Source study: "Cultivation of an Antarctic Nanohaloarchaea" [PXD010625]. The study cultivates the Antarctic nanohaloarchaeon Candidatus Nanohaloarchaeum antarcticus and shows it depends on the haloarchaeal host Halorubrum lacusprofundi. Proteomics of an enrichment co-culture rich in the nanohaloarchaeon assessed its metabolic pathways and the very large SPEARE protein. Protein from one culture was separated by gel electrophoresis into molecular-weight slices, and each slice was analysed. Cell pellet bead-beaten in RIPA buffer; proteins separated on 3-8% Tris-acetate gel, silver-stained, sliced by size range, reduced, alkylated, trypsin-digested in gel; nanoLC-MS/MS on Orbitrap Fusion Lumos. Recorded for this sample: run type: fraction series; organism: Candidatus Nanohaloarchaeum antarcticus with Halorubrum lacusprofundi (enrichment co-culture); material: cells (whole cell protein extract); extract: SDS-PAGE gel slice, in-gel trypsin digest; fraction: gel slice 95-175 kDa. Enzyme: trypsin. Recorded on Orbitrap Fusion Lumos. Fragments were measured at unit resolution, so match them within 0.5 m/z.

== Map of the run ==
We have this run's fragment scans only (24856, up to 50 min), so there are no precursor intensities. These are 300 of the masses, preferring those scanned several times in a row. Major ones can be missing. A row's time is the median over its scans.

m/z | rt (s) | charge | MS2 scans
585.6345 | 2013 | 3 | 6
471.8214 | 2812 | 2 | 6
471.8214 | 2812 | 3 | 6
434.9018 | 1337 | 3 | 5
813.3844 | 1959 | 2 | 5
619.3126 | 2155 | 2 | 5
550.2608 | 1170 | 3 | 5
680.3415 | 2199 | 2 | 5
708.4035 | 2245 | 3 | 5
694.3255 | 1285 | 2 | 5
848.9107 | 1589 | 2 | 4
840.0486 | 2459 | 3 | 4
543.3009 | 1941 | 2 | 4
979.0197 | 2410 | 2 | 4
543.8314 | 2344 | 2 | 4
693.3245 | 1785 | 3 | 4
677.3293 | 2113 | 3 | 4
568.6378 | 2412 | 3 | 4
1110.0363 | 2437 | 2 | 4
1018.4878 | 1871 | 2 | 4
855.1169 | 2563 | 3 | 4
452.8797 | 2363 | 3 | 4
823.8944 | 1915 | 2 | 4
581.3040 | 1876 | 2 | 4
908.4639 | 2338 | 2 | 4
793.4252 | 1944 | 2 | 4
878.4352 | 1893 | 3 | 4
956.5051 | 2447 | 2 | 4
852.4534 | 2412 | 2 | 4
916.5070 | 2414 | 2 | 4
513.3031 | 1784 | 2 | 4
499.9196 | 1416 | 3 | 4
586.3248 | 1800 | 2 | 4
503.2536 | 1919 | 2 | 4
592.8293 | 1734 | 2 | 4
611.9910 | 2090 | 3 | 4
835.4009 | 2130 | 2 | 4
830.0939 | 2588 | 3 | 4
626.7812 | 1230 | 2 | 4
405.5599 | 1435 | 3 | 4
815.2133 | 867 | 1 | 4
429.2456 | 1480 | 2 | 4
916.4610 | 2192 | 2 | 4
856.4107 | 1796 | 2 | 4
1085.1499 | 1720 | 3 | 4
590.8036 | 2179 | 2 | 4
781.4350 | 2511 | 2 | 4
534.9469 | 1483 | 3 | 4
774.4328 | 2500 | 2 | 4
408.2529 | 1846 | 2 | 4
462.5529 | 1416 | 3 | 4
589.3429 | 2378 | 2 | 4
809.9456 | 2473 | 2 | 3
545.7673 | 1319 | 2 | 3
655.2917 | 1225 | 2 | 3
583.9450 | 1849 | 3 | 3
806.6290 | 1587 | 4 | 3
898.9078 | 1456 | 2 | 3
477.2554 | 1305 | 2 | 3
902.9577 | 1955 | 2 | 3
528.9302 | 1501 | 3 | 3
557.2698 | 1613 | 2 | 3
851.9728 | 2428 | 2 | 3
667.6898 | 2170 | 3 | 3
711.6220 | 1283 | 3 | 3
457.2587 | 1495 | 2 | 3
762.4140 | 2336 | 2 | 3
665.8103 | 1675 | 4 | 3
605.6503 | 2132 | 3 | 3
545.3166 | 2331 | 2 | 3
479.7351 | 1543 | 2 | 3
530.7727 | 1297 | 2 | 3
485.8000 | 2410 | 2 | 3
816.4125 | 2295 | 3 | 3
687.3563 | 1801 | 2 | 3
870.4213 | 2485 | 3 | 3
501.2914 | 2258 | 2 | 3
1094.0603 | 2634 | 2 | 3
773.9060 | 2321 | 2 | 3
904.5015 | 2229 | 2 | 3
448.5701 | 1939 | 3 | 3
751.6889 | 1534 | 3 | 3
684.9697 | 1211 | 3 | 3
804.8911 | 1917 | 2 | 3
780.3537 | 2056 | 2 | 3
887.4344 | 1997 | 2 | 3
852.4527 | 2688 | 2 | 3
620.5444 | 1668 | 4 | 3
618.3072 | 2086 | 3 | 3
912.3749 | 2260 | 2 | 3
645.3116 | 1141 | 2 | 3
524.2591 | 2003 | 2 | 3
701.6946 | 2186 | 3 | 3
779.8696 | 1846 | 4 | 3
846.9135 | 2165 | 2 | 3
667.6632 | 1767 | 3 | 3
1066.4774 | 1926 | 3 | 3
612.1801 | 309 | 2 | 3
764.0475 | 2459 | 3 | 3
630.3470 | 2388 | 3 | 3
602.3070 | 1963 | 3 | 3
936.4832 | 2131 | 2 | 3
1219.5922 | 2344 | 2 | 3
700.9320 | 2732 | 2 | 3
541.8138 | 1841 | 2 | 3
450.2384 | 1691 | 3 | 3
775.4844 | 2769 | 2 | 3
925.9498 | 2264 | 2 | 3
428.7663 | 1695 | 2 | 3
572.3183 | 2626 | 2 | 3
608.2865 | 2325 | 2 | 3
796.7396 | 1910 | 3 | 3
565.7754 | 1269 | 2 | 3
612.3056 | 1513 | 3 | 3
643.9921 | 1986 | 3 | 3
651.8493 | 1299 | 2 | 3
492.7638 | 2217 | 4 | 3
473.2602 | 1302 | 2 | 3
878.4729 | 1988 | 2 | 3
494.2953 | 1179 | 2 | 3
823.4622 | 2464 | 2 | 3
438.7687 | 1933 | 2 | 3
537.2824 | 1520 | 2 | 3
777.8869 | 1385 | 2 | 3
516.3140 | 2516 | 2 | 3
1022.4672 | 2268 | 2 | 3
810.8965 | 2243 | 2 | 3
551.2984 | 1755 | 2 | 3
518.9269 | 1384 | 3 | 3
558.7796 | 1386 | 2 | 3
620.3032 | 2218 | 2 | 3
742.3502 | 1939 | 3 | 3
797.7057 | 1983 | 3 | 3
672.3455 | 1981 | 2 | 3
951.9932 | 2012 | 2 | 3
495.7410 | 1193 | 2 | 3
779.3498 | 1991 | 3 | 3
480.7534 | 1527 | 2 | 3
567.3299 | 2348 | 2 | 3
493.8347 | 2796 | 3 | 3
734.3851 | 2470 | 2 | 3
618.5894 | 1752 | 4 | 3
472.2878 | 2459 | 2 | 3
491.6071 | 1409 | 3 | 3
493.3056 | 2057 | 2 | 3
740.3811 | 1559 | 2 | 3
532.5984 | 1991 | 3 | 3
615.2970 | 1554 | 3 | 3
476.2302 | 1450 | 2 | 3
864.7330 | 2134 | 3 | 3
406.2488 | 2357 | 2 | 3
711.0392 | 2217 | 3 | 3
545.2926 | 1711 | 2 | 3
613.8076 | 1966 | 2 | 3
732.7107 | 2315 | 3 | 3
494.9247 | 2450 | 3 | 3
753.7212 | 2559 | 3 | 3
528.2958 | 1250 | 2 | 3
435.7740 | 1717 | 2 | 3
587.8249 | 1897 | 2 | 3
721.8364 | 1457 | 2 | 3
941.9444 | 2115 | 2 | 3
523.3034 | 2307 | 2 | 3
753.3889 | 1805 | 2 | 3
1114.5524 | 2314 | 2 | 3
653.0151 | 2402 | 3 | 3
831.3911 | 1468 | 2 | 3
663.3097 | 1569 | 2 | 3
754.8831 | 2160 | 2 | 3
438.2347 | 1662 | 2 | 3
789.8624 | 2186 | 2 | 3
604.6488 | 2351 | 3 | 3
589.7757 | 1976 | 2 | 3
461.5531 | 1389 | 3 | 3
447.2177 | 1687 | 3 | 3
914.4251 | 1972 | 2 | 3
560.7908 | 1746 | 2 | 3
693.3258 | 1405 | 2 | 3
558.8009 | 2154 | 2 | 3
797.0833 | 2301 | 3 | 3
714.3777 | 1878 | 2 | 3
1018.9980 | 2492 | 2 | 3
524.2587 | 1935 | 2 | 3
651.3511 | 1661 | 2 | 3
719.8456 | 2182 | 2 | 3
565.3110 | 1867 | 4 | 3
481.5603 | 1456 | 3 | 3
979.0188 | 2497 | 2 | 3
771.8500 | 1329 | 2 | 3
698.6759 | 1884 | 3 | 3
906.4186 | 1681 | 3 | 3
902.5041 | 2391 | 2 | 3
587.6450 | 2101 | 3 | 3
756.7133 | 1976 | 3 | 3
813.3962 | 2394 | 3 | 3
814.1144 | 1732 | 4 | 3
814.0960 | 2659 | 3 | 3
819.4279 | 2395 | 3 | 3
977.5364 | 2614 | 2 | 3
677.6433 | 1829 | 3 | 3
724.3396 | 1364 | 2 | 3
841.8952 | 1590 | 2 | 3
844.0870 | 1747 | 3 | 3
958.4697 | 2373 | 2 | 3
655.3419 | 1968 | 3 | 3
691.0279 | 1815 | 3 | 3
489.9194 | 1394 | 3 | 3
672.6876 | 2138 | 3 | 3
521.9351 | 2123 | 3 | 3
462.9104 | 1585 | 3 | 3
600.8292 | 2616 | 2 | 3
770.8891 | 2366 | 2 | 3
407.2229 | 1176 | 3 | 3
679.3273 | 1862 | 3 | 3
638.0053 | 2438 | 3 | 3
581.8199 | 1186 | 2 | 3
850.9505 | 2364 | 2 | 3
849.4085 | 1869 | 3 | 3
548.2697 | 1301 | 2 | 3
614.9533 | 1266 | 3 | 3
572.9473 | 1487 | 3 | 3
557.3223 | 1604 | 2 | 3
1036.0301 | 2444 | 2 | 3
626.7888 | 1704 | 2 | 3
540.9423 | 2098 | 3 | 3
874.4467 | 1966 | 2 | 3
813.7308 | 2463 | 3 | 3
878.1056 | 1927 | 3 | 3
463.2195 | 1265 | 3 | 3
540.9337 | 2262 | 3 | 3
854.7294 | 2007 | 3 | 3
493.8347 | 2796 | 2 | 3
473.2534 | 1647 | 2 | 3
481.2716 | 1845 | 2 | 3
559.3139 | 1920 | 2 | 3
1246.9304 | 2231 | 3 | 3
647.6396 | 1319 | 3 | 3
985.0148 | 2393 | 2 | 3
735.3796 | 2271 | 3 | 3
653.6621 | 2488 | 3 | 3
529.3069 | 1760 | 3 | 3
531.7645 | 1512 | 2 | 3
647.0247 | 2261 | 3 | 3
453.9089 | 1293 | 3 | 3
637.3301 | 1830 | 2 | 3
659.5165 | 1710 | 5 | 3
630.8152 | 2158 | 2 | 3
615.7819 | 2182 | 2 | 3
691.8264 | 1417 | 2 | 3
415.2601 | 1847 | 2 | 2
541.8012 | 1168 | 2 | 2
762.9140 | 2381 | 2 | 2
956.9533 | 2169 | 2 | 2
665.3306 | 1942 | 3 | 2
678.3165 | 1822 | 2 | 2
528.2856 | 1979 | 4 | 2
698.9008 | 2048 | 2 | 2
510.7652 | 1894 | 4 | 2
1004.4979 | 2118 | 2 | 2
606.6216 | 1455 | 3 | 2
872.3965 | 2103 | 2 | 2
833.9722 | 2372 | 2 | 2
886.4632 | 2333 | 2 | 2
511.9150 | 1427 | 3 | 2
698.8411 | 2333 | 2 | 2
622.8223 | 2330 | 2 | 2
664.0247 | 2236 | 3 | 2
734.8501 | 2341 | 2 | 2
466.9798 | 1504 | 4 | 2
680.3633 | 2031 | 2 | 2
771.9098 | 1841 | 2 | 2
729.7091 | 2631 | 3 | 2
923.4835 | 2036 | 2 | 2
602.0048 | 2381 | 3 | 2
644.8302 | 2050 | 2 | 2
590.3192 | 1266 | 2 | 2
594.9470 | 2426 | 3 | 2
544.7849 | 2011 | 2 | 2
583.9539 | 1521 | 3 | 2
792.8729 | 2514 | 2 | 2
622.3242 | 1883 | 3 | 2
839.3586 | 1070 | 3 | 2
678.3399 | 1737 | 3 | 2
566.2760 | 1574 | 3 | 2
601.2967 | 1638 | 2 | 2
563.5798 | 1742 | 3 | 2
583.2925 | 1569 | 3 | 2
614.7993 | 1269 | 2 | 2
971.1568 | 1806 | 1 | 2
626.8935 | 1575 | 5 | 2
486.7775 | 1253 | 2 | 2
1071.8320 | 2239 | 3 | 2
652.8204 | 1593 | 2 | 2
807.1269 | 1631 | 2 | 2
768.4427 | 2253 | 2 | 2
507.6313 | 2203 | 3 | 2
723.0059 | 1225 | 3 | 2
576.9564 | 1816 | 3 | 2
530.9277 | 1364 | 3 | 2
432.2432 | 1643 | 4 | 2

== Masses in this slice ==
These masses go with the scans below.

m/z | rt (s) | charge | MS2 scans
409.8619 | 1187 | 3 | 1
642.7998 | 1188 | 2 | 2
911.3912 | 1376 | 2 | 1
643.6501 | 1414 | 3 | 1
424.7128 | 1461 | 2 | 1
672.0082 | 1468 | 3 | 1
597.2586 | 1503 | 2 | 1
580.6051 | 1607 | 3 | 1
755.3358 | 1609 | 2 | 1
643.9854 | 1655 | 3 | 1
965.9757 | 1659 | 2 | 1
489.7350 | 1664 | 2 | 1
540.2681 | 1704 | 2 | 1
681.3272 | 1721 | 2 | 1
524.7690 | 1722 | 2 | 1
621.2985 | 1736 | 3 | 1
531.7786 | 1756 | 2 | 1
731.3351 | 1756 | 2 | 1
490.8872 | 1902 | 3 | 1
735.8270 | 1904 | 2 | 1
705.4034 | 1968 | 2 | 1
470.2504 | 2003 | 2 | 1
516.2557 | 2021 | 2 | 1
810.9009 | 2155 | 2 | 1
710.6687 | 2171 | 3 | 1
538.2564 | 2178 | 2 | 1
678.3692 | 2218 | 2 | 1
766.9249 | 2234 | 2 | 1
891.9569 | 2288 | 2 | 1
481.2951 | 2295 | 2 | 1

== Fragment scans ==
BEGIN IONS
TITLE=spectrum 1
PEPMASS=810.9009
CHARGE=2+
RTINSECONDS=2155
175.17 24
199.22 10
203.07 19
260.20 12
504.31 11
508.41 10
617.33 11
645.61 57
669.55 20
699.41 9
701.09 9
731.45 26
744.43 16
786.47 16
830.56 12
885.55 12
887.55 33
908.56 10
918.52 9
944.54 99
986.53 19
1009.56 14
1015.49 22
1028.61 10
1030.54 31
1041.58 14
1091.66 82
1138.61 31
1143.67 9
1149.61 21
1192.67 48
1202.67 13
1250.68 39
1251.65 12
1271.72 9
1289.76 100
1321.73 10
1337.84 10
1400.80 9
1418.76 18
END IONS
Matches:
1. AMEPTFGGVNLEDIK (99%)
Fragment matches: a2+ = 175.17, b2+ = 203.07, y2+ = 260.20, y4+ = 504.31, y5+ = 617.33, y12++ = 645.61, y13-H2O++ = 701.09, y6+ = 731.45, y7+ = 830.56, y8+ = 887.55, y9+ = 944.54, b10-H2O+ = 986.53, y10+ = 1091.66, y11+ = 1192.67, y12-H2O+ = 1271.72, y12+ = 1289.76, y13-H2O+ = 1400.80, y13+ = 1418.76

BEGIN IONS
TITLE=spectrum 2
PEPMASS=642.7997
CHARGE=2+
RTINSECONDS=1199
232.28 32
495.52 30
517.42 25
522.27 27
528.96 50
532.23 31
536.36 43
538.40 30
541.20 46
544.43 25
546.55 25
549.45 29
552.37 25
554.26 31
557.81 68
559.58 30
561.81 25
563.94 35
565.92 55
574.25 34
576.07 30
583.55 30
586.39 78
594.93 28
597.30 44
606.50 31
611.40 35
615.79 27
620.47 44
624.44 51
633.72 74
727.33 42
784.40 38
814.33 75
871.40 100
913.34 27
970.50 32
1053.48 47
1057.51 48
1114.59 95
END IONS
Matches:
1. LGGSVSGE[+57.0215]HGDGR (40%)
2. [+57.0215]-LGGSVSGEHGDGR (15%)
Fragment matches for the first candidate: y2+ = 232.28, y5+ = 541.20, y11++ = 557.81, y12++ = 586.39, precursor-H2O++ = 633.72, y6+ = 727.33, y7+ = 784.40, y8+ = 871.40, y9+ = 970.50, b11+ = 1053.48, y10+ = 1057.51, y11+ = 1114.59

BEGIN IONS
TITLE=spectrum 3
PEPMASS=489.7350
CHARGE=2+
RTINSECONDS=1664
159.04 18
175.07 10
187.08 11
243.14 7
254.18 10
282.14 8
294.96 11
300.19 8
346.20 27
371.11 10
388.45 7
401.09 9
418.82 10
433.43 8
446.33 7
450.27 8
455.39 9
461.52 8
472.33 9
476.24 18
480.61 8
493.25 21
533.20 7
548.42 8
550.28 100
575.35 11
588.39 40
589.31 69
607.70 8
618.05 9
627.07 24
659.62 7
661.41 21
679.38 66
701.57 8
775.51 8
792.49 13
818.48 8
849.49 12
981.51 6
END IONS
Matches:
1. EGLEGFGNR (99%)
Fragment matches: a2+ = 159.04, y1+ = 175.07, b2+ = 187.08, b3-H2O+ = 282.14, b3+ = 300.19, y3+ = 346.20, y4-NH3+ = 476.24, precursor-H2O++ = 480.61, y4+ = 493.25, y5-NH3+ = 533.20, y5+ = 550.28, y6-H2O+ = 661.41, y6+ = 679.38, y7-NH3+ = 775.51, y7+ = 792.49, y8+ = 849.49

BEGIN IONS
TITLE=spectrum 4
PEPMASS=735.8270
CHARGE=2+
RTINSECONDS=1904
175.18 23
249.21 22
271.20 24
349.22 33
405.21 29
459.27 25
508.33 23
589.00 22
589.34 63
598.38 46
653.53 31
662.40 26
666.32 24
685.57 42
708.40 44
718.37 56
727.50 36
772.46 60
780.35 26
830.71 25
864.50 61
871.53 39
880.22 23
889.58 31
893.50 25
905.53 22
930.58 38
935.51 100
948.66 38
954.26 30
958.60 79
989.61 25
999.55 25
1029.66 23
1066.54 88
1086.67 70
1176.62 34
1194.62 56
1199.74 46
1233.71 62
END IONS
Matches:
1. FEQMAEHFFER (98%)
Fragment matches: y1+ = 175.18, a2+ = 249.21, b3+ = 405.21, y7-H2O++ = 459.27, a4+ = 508.33, y9-H2O++ = 589.00, b5-H2O+ = 589.34, y4+ = 598.38, y10++ = 662.40, b6-H2O+ or y5-NH3+ = 718.37, y6+ = 864.50, y7+ = 935.51, y8+ = 1066.54, y9+ = 1194.62

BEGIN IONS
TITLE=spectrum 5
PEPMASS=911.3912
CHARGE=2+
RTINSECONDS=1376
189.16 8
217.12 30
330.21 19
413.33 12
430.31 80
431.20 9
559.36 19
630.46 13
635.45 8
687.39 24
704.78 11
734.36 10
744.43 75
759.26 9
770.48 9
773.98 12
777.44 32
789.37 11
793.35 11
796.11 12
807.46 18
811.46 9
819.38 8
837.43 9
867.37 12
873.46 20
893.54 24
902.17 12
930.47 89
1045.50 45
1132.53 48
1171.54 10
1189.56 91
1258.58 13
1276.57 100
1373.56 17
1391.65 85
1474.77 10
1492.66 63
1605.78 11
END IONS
Matches:
1. SELTDSGSDGEGGAEPSAR (99%)
Fragment matches: a2+ = 189.16, b2+ = 217.12, b3+ = 330.21, b4-H2O+ or y4-NH3+ = 413.33, y4+ = 430.31, y5+ = 559.36, y6+ = 630.46, y7+ = 687.39, y8+ = 744.43, b8-H2O+ = 759.26, b8+ = 777.44, y9+ = 873.46, y10+ = 930.47, y11+ = 1045.50, y12+ = 1132.53, y13-H2O+ = 1171.54, y13+ = 1189.56, y14-H2O+ = 1258.58, y14+ = 1276.57, y15-H2O+ = 1373.56, y15+ = 1391.65, y16+ = 1492.66, y17+ = 1605.78

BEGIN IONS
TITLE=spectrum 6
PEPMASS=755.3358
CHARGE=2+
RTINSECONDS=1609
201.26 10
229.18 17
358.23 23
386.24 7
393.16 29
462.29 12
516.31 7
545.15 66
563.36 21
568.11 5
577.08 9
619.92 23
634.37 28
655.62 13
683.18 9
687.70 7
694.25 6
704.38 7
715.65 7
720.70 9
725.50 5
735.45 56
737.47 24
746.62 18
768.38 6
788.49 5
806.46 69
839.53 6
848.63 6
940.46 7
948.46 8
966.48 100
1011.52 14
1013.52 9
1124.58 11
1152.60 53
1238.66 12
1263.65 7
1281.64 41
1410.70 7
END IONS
Matches:
1. VEEWC[+57.0215]ATATGTER (99%)
Fragment matches: a2+ = 201.26, b2+ = 229.18, b3+ = 358.23, y4+ = 462.29, a4+ = 516.31, y5+ = 563.36, y10++ = 577.08, y6+ = 634.37, b5+ = 704.38, y7+ = 735.45, precursor-H2O++ = 746.62, y8-H2O+ = 788.49, y8+ = 806.46, y9-H2O+ = 948.46, y9+ = 966.48, y10+ = 1152.60, y11-H2O+ = 1263.65, y11+ = 1281.64, y12+ = 1410.70

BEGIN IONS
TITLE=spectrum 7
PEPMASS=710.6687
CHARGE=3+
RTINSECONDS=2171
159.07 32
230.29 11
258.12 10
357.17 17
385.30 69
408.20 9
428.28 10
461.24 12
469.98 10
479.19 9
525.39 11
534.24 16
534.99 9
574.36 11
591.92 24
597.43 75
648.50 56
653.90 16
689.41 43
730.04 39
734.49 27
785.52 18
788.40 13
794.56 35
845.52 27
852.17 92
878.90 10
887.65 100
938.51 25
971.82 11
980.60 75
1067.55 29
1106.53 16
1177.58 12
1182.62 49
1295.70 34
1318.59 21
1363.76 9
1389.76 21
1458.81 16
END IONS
Matches:
1. AVWADEYLDEGFHPDPLR (99%)
Fragment matches: imm(W) = 159.07, b3+ = 357.17, y3+ = 385.30, b4+ = 428.28, y8++ = 469.98, b5-H2O+ or y9-H2O++ = 525.39, y9++ = 534.24, y10++ = 591.92, y5+ = 597.43, y11++ = 648.50, y12++ = 730.04, y6+ = 734.49, y13-H2O++ = 785.52, y13++ = 794.56, y14++ = 852.17, y15-NH3++ or y15-H2O++ = 878.90, y15++ = 887.65, y8+ = 938.51, y16++ = 980.60, y9+ = 1067.55, y10+ = 1182.62, y11+ = 1295.70, y12+ = 1458.81

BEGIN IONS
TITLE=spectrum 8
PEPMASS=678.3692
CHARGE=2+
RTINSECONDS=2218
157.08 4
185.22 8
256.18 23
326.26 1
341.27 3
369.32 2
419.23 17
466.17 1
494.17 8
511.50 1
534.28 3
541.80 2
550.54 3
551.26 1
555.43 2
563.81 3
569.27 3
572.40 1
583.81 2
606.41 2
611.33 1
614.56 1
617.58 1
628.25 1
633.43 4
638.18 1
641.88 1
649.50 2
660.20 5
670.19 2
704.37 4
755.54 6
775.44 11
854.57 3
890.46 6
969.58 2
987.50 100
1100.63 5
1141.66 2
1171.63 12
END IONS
Matches:
1. AIALPDAAVDPFR (99%)
Fragment matches: b2+ = 185.22, b3+ = 256.18, a4+ = 341.27, y3+ = 419.23, y9++ = 494.17, y4+ = 534.28, y5+ = 633.43, y6+ = 704.37, y7+ = 775.44, y8+ = 890.46, y9+ = 987.50, y10+ = 1100.63, y11+ = 1171.63

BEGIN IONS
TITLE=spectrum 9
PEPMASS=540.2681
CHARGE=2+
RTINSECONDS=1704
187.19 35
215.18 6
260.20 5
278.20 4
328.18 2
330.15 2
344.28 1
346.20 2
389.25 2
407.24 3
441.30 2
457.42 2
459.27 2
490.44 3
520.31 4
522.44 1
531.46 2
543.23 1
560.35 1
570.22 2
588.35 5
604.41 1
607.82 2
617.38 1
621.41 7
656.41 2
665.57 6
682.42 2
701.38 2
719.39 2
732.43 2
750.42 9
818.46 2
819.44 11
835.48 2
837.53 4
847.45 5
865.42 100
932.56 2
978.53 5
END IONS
Matches:
1. TIDETLEMK (99%)
Fragment matches: a2+ = 187.19, b2+ = 215.18, y2-H2O+ = 260.20, y2+ = 278.20, b3+ = 330.15, y3-H2O+ = 389.25, y3+ = 407.24, b4-H2O+ = 441.30, b4+ = 459.27, y4+ = 520.31, b5+ = 560.35, y5+ = 621.41, y6-H2O+ = 732.43, y6+ = 750.42, y7-H2O+ = 847.45, y7+ = 865.42, y8+ = 978.53

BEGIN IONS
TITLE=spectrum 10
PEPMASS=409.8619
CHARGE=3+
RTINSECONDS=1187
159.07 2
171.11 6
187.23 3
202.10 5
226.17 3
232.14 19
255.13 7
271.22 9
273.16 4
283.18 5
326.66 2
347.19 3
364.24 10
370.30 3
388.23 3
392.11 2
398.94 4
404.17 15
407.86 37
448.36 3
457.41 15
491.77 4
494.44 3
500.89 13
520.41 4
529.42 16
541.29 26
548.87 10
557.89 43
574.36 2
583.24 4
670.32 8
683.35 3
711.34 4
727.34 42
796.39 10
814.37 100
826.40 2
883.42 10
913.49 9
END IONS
Matches:
1. LGGSVSGEHGDGR (99%)
Fragment matches: b2+ = 171.11, y2+ = 232.14, y6-H2O++ = 326.66, y3+ = 347.19, y7++ = 364.24, y4+ = 404.17, y8++ = 407.86, y9-H2O++ = 448.36, y9++ = 457.41, y10-H2O++ = 491.77, y10++ = 500.89, y11-H2O++ = 520.41, y11++ = 529.42, y5+ = 541.29, y12-H2O++ = 548.87, y12++ = 557.89, y6+ = 670.32, y7+ = 727.34, y8-H2O+ or a9+ = 796.39, y8+ = 814.37, y9+ = 913.49

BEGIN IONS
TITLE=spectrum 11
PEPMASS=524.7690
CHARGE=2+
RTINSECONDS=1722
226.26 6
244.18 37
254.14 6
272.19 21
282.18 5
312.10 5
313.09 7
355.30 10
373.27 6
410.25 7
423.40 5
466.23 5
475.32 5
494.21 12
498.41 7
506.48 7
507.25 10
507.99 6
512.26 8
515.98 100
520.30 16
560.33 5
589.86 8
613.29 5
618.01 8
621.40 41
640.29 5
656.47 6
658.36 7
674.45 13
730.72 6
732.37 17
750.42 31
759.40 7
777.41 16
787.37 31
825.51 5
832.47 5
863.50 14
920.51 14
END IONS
Matches:
1. QGLETFEPK (99%)
Fragment matches: y2-H2O+ = 226.26, y2+ = 244.18, b3-NH3+ = 282.18, y3-H2O+ = 355.30, y3+ = 373.27, b4-H2O+ = 410.25, b5-NH3+ = 512.26, precursor-H2O++ = 515.98, y4+ = 520.30, y5+ = 621.40, b6-H2O+ = 658.36, y6-H2O+ = 732.37, y6+ = 750.42, a7+ = 777.41, b7-H2O+ = 787.37, y7+ = 863.50, y8+ = 920.51

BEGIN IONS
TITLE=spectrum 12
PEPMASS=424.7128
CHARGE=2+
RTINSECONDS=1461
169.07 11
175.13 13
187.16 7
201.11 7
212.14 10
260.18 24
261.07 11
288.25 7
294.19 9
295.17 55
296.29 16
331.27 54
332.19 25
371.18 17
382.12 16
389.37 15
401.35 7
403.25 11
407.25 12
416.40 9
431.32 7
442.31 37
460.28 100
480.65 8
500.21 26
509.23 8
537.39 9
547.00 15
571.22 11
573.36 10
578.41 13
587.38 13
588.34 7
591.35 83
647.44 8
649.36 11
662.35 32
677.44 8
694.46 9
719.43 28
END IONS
Matches:
1. EGAMEAIK (98%)
Fragment matches: b2-H2O+ = 169.07, b2+ = 187.16, y2+ = 260.18, y3+ = 331.27, b4-H2O+ = 371.18, y4+ = 460.28, b5-H2O+ = 500.21, b6-H2O+ = 571.22, y5-H2O+ = 573.36, y5+ = 591.35, y6+ = 662.35, y7+ = 719.43

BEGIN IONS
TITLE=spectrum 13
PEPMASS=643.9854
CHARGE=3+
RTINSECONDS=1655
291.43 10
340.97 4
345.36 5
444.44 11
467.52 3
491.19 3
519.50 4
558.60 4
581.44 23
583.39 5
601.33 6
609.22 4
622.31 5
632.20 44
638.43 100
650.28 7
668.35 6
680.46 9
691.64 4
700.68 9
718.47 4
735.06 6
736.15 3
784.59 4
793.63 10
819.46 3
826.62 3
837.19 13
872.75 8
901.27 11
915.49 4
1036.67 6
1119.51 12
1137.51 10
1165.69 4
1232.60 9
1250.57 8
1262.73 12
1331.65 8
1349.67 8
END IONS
Matches:
1. EGASDAHPEGGEIVHVIGR (99%)
Fragment matches: y5++ = 291.43, y4+ = 444.44, y14+++ = 491.19, y5+ = 581.44, y11++ = 583.39, y12++ = 632.20, precursor-H2O+++ = 638.43, b7-H2O+ = 650.28, b7+ = 668.35, y6+ = 680.46, y13-H2O++ = 691.64, y13++ = 700.68, b15-H2O++ = 735.06, y16++ = 837.19, y17++ = 872.75, y18++ = 901.27, y10+ = 1036.67, b12-H2O+ = 1119.51, b12+ = 1137.51, y11+ = 1165.69, b13-H2O+ = 1232.60, b13+ = 1250.57, y12+ = 1262.73, b14-H2O+ = 1331.65, b14+ = 1349.67

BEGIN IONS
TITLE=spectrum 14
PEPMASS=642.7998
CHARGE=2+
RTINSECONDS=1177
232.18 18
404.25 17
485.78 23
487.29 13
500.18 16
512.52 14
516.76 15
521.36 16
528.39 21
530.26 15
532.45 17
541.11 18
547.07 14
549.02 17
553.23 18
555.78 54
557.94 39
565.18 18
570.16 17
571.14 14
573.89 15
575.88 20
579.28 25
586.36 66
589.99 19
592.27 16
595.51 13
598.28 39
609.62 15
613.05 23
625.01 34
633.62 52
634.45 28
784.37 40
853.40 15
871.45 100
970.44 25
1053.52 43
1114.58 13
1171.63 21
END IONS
Against scan 10, this peptide measures about 57.02 Da heavier. Shared peaks include scan 10's y2+ and y4+. Moved by the same mass, divided by the ion's charge: that scan's y5+ to 598.28, y7+ to 784.37, y8+ to 871.45, y9+ to 970.44, y9++ to 485.78.
Matches:
1. LGGSVSGEH[+57.0215]GDGR (55%)
2. LGGSVSGEHGD[+57.0215]GR (5%)
3. LGGSVSGE[+57.0215]HGDGR (5%)
Fragment matches for the first candidate: y2+ = 232.18, y4+ = 404.25, y9++ = 485.78, b12++ = 555.78, y11++ = 557.94, y12++ = 586.36, y5+ = 598.28, precursor-H2O++ = 633.62, y7+ = 784.37, y8-H2O+ = 853.40, y8+ = 871.45, y9+ = 970.44, b11+ = 1053.52, y11+ = 1114.58, y12+ = 1171.63

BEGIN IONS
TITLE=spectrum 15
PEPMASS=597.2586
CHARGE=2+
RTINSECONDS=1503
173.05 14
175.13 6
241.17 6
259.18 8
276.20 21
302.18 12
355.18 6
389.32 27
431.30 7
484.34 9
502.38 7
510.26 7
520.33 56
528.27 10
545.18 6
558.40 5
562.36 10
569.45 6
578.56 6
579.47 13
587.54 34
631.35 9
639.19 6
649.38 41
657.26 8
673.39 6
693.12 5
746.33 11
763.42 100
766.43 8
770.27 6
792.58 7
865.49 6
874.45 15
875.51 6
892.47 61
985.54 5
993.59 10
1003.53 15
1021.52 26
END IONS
Matches:
1. GDEENEMLTR (99%)
Fragment matches: b2+ = 173.05, y1+ = 175.13, y2-NH3+ = 259.18, y2+ = 276.20, b3+ = 302.18, y3+ = 389.32, b4+ = 431.30, y4+ = 520.33, b5-NH3+ = 528.27, b5+ = 545.18, y5-H2O+ = 631.35, y5+ = 649.38, b6-NH3+ = 657.26, y6-NH3+ = 746.33, y6+ = 763.42, y7-H2O+ = 874.45, y7+ = 892.47, y8-H2O+ = 1003.53, y8+ = 1021.52

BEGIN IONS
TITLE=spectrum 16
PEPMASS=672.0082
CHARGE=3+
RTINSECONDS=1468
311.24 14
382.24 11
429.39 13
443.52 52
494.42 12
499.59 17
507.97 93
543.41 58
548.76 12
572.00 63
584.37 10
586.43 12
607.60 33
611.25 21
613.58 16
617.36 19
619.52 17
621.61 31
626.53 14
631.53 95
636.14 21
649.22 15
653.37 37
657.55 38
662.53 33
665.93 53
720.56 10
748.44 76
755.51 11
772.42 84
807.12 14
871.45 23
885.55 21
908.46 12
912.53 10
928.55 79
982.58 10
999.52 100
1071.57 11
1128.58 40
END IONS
Matches:
1. RILYAMHEAGVTSNSAHR isolated at M+1 (90%)
Fragment matches: b7++ = 443.52, b8++ = 507.97, b9++ = 543.41, b10++ = 572.00, y5+ = 584.37, b5+ = 617.36, b11++ = 621.61, y6-H2O+ = 653.37, precursor-H2O+++ = 665.93, b6+ = 748.44, y7+ = 772.42, b15-H2O++ or y15-H2O++ = 807.12, y8+ = 871.45, b7+ = 885.55, y9+ = 928.55, y10+ = 999.52, y11+ = 1128.58

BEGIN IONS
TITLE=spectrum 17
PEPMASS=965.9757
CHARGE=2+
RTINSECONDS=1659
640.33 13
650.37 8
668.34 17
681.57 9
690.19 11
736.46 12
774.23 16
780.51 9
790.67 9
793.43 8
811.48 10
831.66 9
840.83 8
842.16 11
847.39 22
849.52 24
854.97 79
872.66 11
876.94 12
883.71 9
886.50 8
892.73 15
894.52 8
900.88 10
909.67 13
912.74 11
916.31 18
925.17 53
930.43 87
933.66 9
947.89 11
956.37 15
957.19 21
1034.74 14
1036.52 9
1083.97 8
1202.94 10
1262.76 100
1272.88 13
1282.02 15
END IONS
Matches:
1. EGASDAHPEGGEIVHVIGR isolated at M+1 (90%)
Fragment matches: a7+ = 640.33, b7-H2O+ = 650.37, b7+ = 668.34, y17++ = 872.66, b9+ = 894.52, y18++ = 900.88, precursor-H2O++ = 956.37, y10+ = 1036.52, y12+ = 1262.76

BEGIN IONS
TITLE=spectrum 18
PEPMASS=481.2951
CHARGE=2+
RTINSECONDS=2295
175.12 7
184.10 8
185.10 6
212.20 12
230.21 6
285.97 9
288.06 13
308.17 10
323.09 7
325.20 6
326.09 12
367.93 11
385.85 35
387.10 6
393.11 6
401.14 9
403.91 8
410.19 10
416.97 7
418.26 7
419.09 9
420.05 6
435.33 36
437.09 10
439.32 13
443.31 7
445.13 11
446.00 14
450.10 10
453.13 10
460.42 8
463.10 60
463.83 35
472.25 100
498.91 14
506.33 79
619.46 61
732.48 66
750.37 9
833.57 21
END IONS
Matches:
1. QTLLAFLR (99%)
Fragment matches: y1+ = 175.12, b2-H2O+ = 212.20, b2+ = 230.21, b3-H2O+ = 325.20, b3-NH3+ = 326.09, y3-NH3+ = 418.26, y3+ = 435.33, b4-NH3+ = 439.32, precursor-H2O++ = 472.25, y4+ = 506.33, y5+ = 619.46, y6+ = 732.48, y7+ = 833.57

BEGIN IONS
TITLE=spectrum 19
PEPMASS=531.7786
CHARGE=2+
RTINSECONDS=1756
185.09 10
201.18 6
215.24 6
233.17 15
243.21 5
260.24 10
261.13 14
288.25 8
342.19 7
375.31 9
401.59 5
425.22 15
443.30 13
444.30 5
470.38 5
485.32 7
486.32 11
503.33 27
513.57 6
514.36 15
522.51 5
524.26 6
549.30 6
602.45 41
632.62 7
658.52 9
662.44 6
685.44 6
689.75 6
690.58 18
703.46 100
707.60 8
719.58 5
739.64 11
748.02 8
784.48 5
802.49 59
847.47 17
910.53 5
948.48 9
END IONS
Matches:
1. EMVTVQDLK (99%)
Fragment matches: a2+ = 233.17, y2+ = 260.24, b2+ = 261.13, b3-H2O+ = 342.19, y3+ = 375.31, b4-H2O+ = 443.30, b4-H2O+ iso1 = 444.30, y4-H2O+ = 485.32, y4-NH3+ = 486.32, y4+ = 503.33, y5+ = 602.45, y6-H2O+ = 685.44, y6+ = 703.46, y7-H2O+ = 784.48, y7+ = 802.49

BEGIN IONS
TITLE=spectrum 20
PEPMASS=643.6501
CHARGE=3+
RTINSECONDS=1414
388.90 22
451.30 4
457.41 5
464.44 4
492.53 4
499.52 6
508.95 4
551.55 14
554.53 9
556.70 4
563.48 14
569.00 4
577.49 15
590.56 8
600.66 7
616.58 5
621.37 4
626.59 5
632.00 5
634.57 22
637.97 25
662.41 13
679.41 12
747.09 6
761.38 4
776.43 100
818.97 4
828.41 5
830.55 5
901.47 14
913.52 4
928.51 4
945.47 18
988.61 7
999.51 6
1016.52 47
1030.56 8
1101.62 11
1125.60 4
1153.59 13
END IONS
Matches:
1. QYVRN[+0.9840]GPEAHPGANYVR (90%)
2. Q[+0.9840]YVRNGPEAHPGANYVR (5%)
Fragment matches for the first candidate: y7++ = 388.90, y8++ = 457.41, b8-H2O++ = 464.44, b9++ = 508.95, b10++ = 577.49, y12++ = 634.57, precursor-H2O+++ = 637.97, b5+ = 662.41, y6+ = 679.41, b14++ = 747.09, y7+ = 776.43, b15++ = 828.41, y8+ = 913.52, b8+ = 945.47, b9-NH3+ = 999.51, b9+ = 1016.52, b10+ = 1153.59

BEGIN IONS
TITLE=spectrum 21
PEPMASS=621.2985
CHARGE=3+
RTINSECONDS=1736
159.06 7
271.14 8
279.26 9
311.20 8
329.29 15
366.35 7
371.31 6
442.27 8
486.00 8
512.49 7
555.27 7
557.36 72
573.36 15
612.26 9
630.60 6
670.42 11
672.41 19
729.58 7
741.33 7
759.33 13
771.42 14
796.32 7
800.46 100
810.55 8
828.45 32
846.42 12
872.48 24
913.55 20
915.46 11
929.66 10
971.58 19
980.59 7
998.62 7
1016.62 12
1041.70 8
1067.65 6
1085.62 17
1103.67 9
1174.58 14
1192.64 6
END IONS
Matches:
1. HGYQSWSSTGTLPVGER (99%)
Fragment matches: imm(W) = 159.06, y5++ = 279.26, y4-H2O+ = 442.27, b5-H2O+ = 555.27, y5+ = 557.36, b5+ = 573.36, y6+ = 670.42, b6-H2O+ = 741.33, b6+ = 759.33, y7+ = 771.42, y8-H2O+ = 810.55, y8+ = 828.45, b7+ = 846.42, b8-H2O+ = 915.46, y9+ = 929.66, y10-H2O+ = 998.62, y10+ = 1016.62, y11-H2O+ = 1085.62, y11+ = 1103.67, b11-H2O+ = 1174.58, b11+ = 1192.64

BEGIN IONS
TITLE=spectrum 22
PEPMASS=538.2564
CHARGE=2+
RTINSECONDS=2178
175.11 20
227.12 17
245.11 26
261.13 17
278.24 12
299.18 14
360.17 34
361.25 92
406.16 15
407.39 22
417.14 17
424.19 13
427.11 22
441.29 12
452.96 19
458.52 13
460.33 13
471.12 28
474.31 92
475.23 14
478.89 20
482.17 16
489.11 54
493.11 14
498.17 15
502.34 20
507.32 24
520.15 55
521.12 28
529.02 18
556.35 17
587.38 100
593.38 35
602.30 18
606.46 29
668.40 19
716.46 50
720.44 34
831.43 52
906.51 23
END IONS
Matches:
1. [+42.0106]-SDDELIWR (98%)
Fragment matches: y1+ = 175.11, b2-H2O+ = 227.12, b2+ = 245.11, b3+ = 360.17, y2+ = 361.25, b4-H2O+ = 471.12, y3+ = 474.31, y3+ iso1 = 475.23, b4+ = 489.11, y4+ = 587.38, b5+ = 602.30, y5+ = 716.46, y6+ = 831.43

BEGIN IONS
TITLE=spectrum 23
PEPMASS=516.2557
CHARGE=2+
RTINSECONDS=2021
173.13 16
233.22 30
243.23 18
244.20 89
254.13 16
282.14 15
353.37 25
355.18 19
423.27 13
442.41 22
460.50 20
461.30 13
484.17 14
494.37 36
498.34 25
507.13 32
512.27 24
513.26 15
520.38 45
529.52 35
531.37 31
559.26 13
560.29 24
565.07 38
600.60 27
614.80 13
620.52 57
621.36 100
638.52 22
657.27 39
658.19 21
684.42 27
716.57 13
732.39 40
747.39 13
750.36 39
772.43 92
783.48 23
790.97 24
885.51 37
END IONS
Relative to scan 11, this peptide measures about 17.03 Da lighter. The peaks in common include scan 11's y2+, y4+, y5+ and y6+.
Matches:
1. [-17.0265]-QGLETFEPK (90%)
Fragment matches: y2+ = 244.20, a3+ = 254.13, b3+ = 282.14, y3-H2O+ = 355.18, y7-H2O++ = 423.27, precursor-H2O++ = 507.13, b5+ = 512.27, y4+ = 520.38, y5+ = 621.36, y6+ = 750.36, b8+ = 885.51

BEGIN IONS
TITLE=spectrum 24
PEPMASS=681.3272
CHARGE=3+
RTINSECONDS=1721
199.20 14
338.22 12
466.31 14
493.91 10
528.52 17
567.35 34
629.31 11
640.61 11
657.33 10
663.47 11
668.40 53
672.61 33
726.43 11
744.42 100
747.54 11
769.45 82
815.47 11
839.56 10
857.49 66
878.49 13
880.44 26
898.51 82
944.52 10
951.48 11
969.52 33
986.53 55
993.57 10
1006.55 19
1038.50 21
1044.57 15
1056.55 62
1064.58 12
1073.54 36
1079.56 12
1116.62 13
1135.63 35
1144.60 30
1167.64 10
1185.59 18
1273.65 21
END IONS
Matches:
1. ERLTEDIESAETTTQYR (99%)
Fragment matches: y2+ = 338.22, y3+ = 466.31, b8++ = 493.91, b9-H2O++ or y9++ = 528.52, y4+ = 567.35, b5+ = 629.31, y5+ = 668.40, b6-H2O+ = 726.43, b6+ = 744.42, y6+ = 769.45, b7-H2O+ = 839.56, b7+ = 857.49, y7-H2O+ = 880.44, y7+ = 898.51, y8-H2O+ = 951.48, y8+ = 969.52, b8+ = 986.53, y9-H2O+ = 1038.50, y9+ = 1056.55, b9+ = 1073.54, b10+ = 1144.60, y10+ = 1185.59, b11+ = 1273.65

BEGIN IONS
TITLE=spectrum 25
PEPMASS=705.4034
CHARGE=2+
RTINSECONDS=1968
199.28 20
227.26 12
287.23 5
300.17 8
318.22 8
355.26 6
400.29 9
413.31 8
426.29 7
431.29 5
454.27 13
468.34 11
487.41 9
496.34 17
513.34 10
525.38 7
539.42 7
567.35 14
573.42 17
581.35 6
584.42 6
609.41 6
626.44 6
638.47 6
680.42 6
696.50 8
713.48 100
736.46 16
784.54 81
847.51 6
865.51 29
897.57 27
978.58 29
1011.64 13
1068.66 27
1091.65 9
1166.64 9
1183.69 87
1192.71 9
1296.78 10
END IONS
Matches:
1. ILDGNLAPEGAVLK (99%)
Fragment matches: a2+ = 199.28, b2+ = 227.26, y4-NH3+ = 413.31, y5+ = 487.41, b5-NH3+ = 496.34, b5+ = 513.34, b6-NH3+ = 609.41, b6+ = 626.44, b7-NH3+ = 680.42, y7+ = 713.48, y8+ = 784.54, y9+ = 897.57, y10+ = 1011.64, y11+ = 1068.66, y12-NH3+ = 1166.64, y12+ = 1183.69, y13+ = 1296.78

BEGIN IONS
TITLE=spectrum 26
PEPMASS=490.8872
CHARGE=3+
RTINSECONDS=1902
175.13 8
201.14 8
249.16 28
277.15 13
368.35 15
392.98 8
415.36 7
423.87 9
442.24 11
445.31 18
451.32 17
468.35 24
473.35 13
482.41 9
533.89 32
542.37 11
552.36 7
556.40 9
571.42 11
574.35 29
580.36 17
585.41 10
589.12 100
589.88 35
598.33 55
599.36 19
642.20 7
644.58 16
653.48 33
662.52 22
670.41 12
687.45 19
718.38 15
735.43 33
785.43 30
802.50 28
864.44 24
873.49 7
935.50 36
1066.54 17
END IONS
Same neutral mass as scan 4, at another charge and at about the same time. Shared peaks include that scan's y1+, y4+, y6+, y7+, y8+ and y10++.
Matches:
1. FEQMAEHFFER (99%)
Fragment matches: y1+ = 175.13, a2+ = 249.16, b2+ = 277.15, y5++ = 368.35, y6-H2O++ = 423.87, y10+++ = 442.24, y3+ = 451.32, y7++ = 468.35, y8++ = 533.89, y4-H2O+ = 580.36, y4+ = 598.33, y4+ iso1 = 599.36, y10-H2O++ = 653.48, y10++ = 662.52, b6-H2O+ or y5-NH3+ = 718.38, y5+ = 735.43, y6+ = 864.44, b7+ = 873.49, y7+ = 935.50, y8+ = 1066.54

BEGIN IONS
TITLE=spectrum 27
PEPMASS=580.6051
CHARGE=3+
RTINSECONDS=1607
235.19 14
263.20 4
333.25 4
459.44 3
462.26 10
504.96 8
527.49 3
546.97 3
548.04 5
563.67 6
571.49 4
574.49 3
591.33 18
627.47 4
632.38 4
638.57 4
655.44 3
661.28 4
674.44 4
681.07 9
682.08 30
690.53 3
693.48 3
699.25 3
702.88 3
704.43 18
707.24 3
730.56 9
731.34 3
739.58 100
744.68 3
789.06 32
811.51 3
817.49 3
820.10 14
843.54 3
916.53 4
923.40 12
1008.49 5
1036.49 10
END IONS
Matches:
1. YVDNRDC[+57.0215]ILEEGTR (99%)
Fragment matches: a2+ = 235.19, b2+ = 263.20, y3+ = 333.25, y4+ = 462.26, y9++ = 546.97, y5+ = 591.33, y11++ = 682.08, y6+ = 704.43, y12-H2O++ = 730.56, y12++ = 739.58, y13++ = 789.06, y7+ = 817.49, b7+ = 923.40, b8+ = 1036.49

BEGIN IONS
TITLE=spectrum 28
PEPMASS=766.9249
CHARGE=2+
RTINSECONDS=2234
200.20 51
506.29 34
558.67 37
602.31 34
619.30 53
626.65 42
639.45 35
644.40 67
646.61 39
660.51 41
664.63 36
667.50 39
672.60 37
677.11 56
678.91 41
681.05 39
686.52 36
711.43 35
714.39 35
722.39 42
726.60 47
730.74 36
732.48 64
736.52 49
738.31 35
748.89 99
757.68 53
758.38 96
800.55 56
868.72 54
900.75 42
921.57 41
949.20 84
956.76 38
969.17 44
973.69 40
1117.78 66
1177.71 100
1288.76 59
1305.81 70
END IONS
Matches:
1. NIQGFQLLLQSGSK (90%)
Fragment matches: a2+ = 200.20, y5+ = 506.29, y6+ = 619.30, y7+ = 732.48, precursor-H2O++ = 757.68, y9+ = 973.69, y11+ = 1177.71, y12+ = 1305.81

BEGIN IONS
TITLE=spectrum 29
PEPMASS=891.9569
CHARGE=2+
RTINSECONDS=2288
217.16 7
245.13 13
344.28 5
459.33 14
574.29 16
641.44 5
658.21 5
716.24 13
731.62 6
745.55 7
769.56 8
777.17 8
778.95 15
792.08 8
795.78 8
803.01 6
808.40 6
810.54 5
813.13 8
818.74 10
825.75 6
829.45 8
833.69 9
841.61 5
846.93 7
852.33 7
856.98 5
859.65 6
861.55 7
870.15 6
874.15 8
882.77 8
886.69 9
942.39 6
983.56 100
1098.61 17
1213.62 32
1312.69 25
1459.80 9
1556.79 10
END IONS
Matches:
1. LLPFVDDPGITYNYR (99%)
Fragment matches: y5+ = 716.24, y13++ = 778.95, y6+ = 829.45, y7+ = 886.69, y8+ = 983.56, y9+ = 1098.61, y10+ = 1213.62, y11+ = 1312.69, y12+ = 1459.80, y13+ = 1556.79

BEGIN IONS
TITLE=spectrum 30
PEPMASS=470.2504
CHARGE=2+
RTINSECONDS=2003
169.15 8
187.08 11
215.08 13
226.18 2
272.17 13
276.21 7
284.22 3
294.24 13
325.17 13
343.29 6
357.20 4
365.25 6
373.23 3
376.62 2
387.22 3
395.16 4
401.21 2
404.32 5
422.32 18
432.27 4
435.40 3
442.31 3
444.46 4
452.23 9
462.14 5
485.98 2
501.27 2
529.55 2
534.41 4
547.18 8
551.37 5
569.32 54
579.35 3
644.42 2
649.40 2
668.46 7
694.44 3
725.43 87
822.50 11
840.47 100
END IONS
Matches:
1. VDGVFGAFK (99%)
Fragment matches: a2+ = 187.08, b2+ = 215.08, b3+ = 272.17, y2-H2O+ = 276.21, y2+ = 294.24, a4+ = 343.29, y3+ = 365.25, y4-H2O+ = 404.32, y4+ = 422.32, y5-H2O+ = 551.37, y5+ = 569.32, y6+ = 668.46, y7+ = 725.43, y8-H2O+ = 822.50, y8+ = 840.47

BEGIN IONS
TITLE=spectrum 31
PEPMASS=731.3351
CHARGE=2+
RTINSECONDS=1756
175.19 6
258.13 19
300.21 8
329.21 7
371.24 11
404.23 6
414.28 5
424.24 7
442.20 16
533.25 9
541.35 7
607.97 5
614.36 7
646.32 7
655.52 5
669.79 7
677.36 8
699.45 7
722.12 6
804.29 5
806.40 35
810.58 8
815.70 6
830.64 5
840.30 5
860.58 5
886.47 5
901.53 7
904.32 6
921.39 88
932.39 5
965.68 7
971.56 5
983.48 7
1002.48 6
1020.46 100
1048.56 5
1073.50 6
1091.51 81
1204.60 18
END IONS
Matches:
1. AGELAVDC[+57.0215]IENDR (99%)
Fragment matches: y1+ = 175.19, b3+ = 258.13, b4+ = 371.24, y3+ = 404.23, a5+ = 414.28, b5-H2O+ = 424.24, b5+ = 442.20, y4+ = 533.25, b6+ = 541.35, y5+ = 646.32, y6+ = 806.40, a9+ = 901.53, y7-NH3+ = 904.32, y7+ = 921.39, y8-H2O+ = 1002.48, y8+ = 1020.46, y9-H2O+ = 1073.50, y9+ = 1091.51, y10+ = 1204.60

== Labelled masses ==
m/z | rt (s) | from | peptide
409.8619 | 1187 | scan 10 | LGGSVSGEHGDGR
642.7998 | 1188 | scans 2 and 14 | LGGSVSGEH[+57.0215]GDGR (uncertain)
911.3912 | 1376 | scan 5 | SELTDSGSDGEGGAEPSAR
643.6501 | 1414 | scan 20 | QYVRN[+0.9840]GPEAHPGANYVR (site uncertain)
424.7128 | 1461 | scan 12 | EGAMEAIK
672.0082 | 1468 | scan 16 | RILYAMHEAGVTSNSAHR isolated at M+1
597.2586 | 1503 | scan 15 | GDEENEMLTR
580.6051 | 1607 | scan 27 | YVDNRDC[+57.0215]ILEEGTR
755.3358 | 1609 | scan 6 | VEEWC[+57.0215]ATATGTER
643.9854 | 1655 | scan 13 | EGASDAHPEGGEIVHVIGR
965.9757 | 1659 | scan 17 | EGASDAHPEGGEIVHVIGR isolated at M+1
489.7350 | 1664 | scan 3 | EGLEGFGNR
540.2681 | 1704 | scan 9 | TIDETLEMK
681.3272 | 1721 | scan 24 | ERLTEDIESAETTTQYR
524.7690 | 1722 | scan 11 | QGLETFEPK
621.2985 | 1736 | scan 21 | HGYQSWSSTGTLPVGER
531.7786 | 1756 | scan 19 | EMVTVQDLK
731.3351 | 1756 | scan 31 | AGELAVDC[+57.0215]IENDR
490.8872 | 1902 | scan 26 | FEQMAEHFFER
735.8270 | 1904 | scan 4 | FEQMAEHFFER
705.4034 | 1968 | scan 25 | ILDGNLAPEGAVLK
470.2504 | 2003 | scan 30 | VDGVFGAFK
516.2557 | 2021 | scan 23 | [-17.0265]-QGLETFEPK
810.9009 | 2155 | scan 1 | AMEPTFGGVNLEDIK
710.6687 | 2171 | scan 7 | AVWADEYLDEGFHPDPLR
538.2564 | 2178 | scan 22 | [+42.0106]-SDDELIWR
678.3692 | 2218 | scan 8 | AIALPDAAVDPFR
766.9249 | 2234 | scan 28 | NIQGFQLLLQSGSK
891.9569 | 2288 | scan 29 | LLPFVDDPGITYNYR
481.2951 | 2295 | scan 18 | QTLLAFLR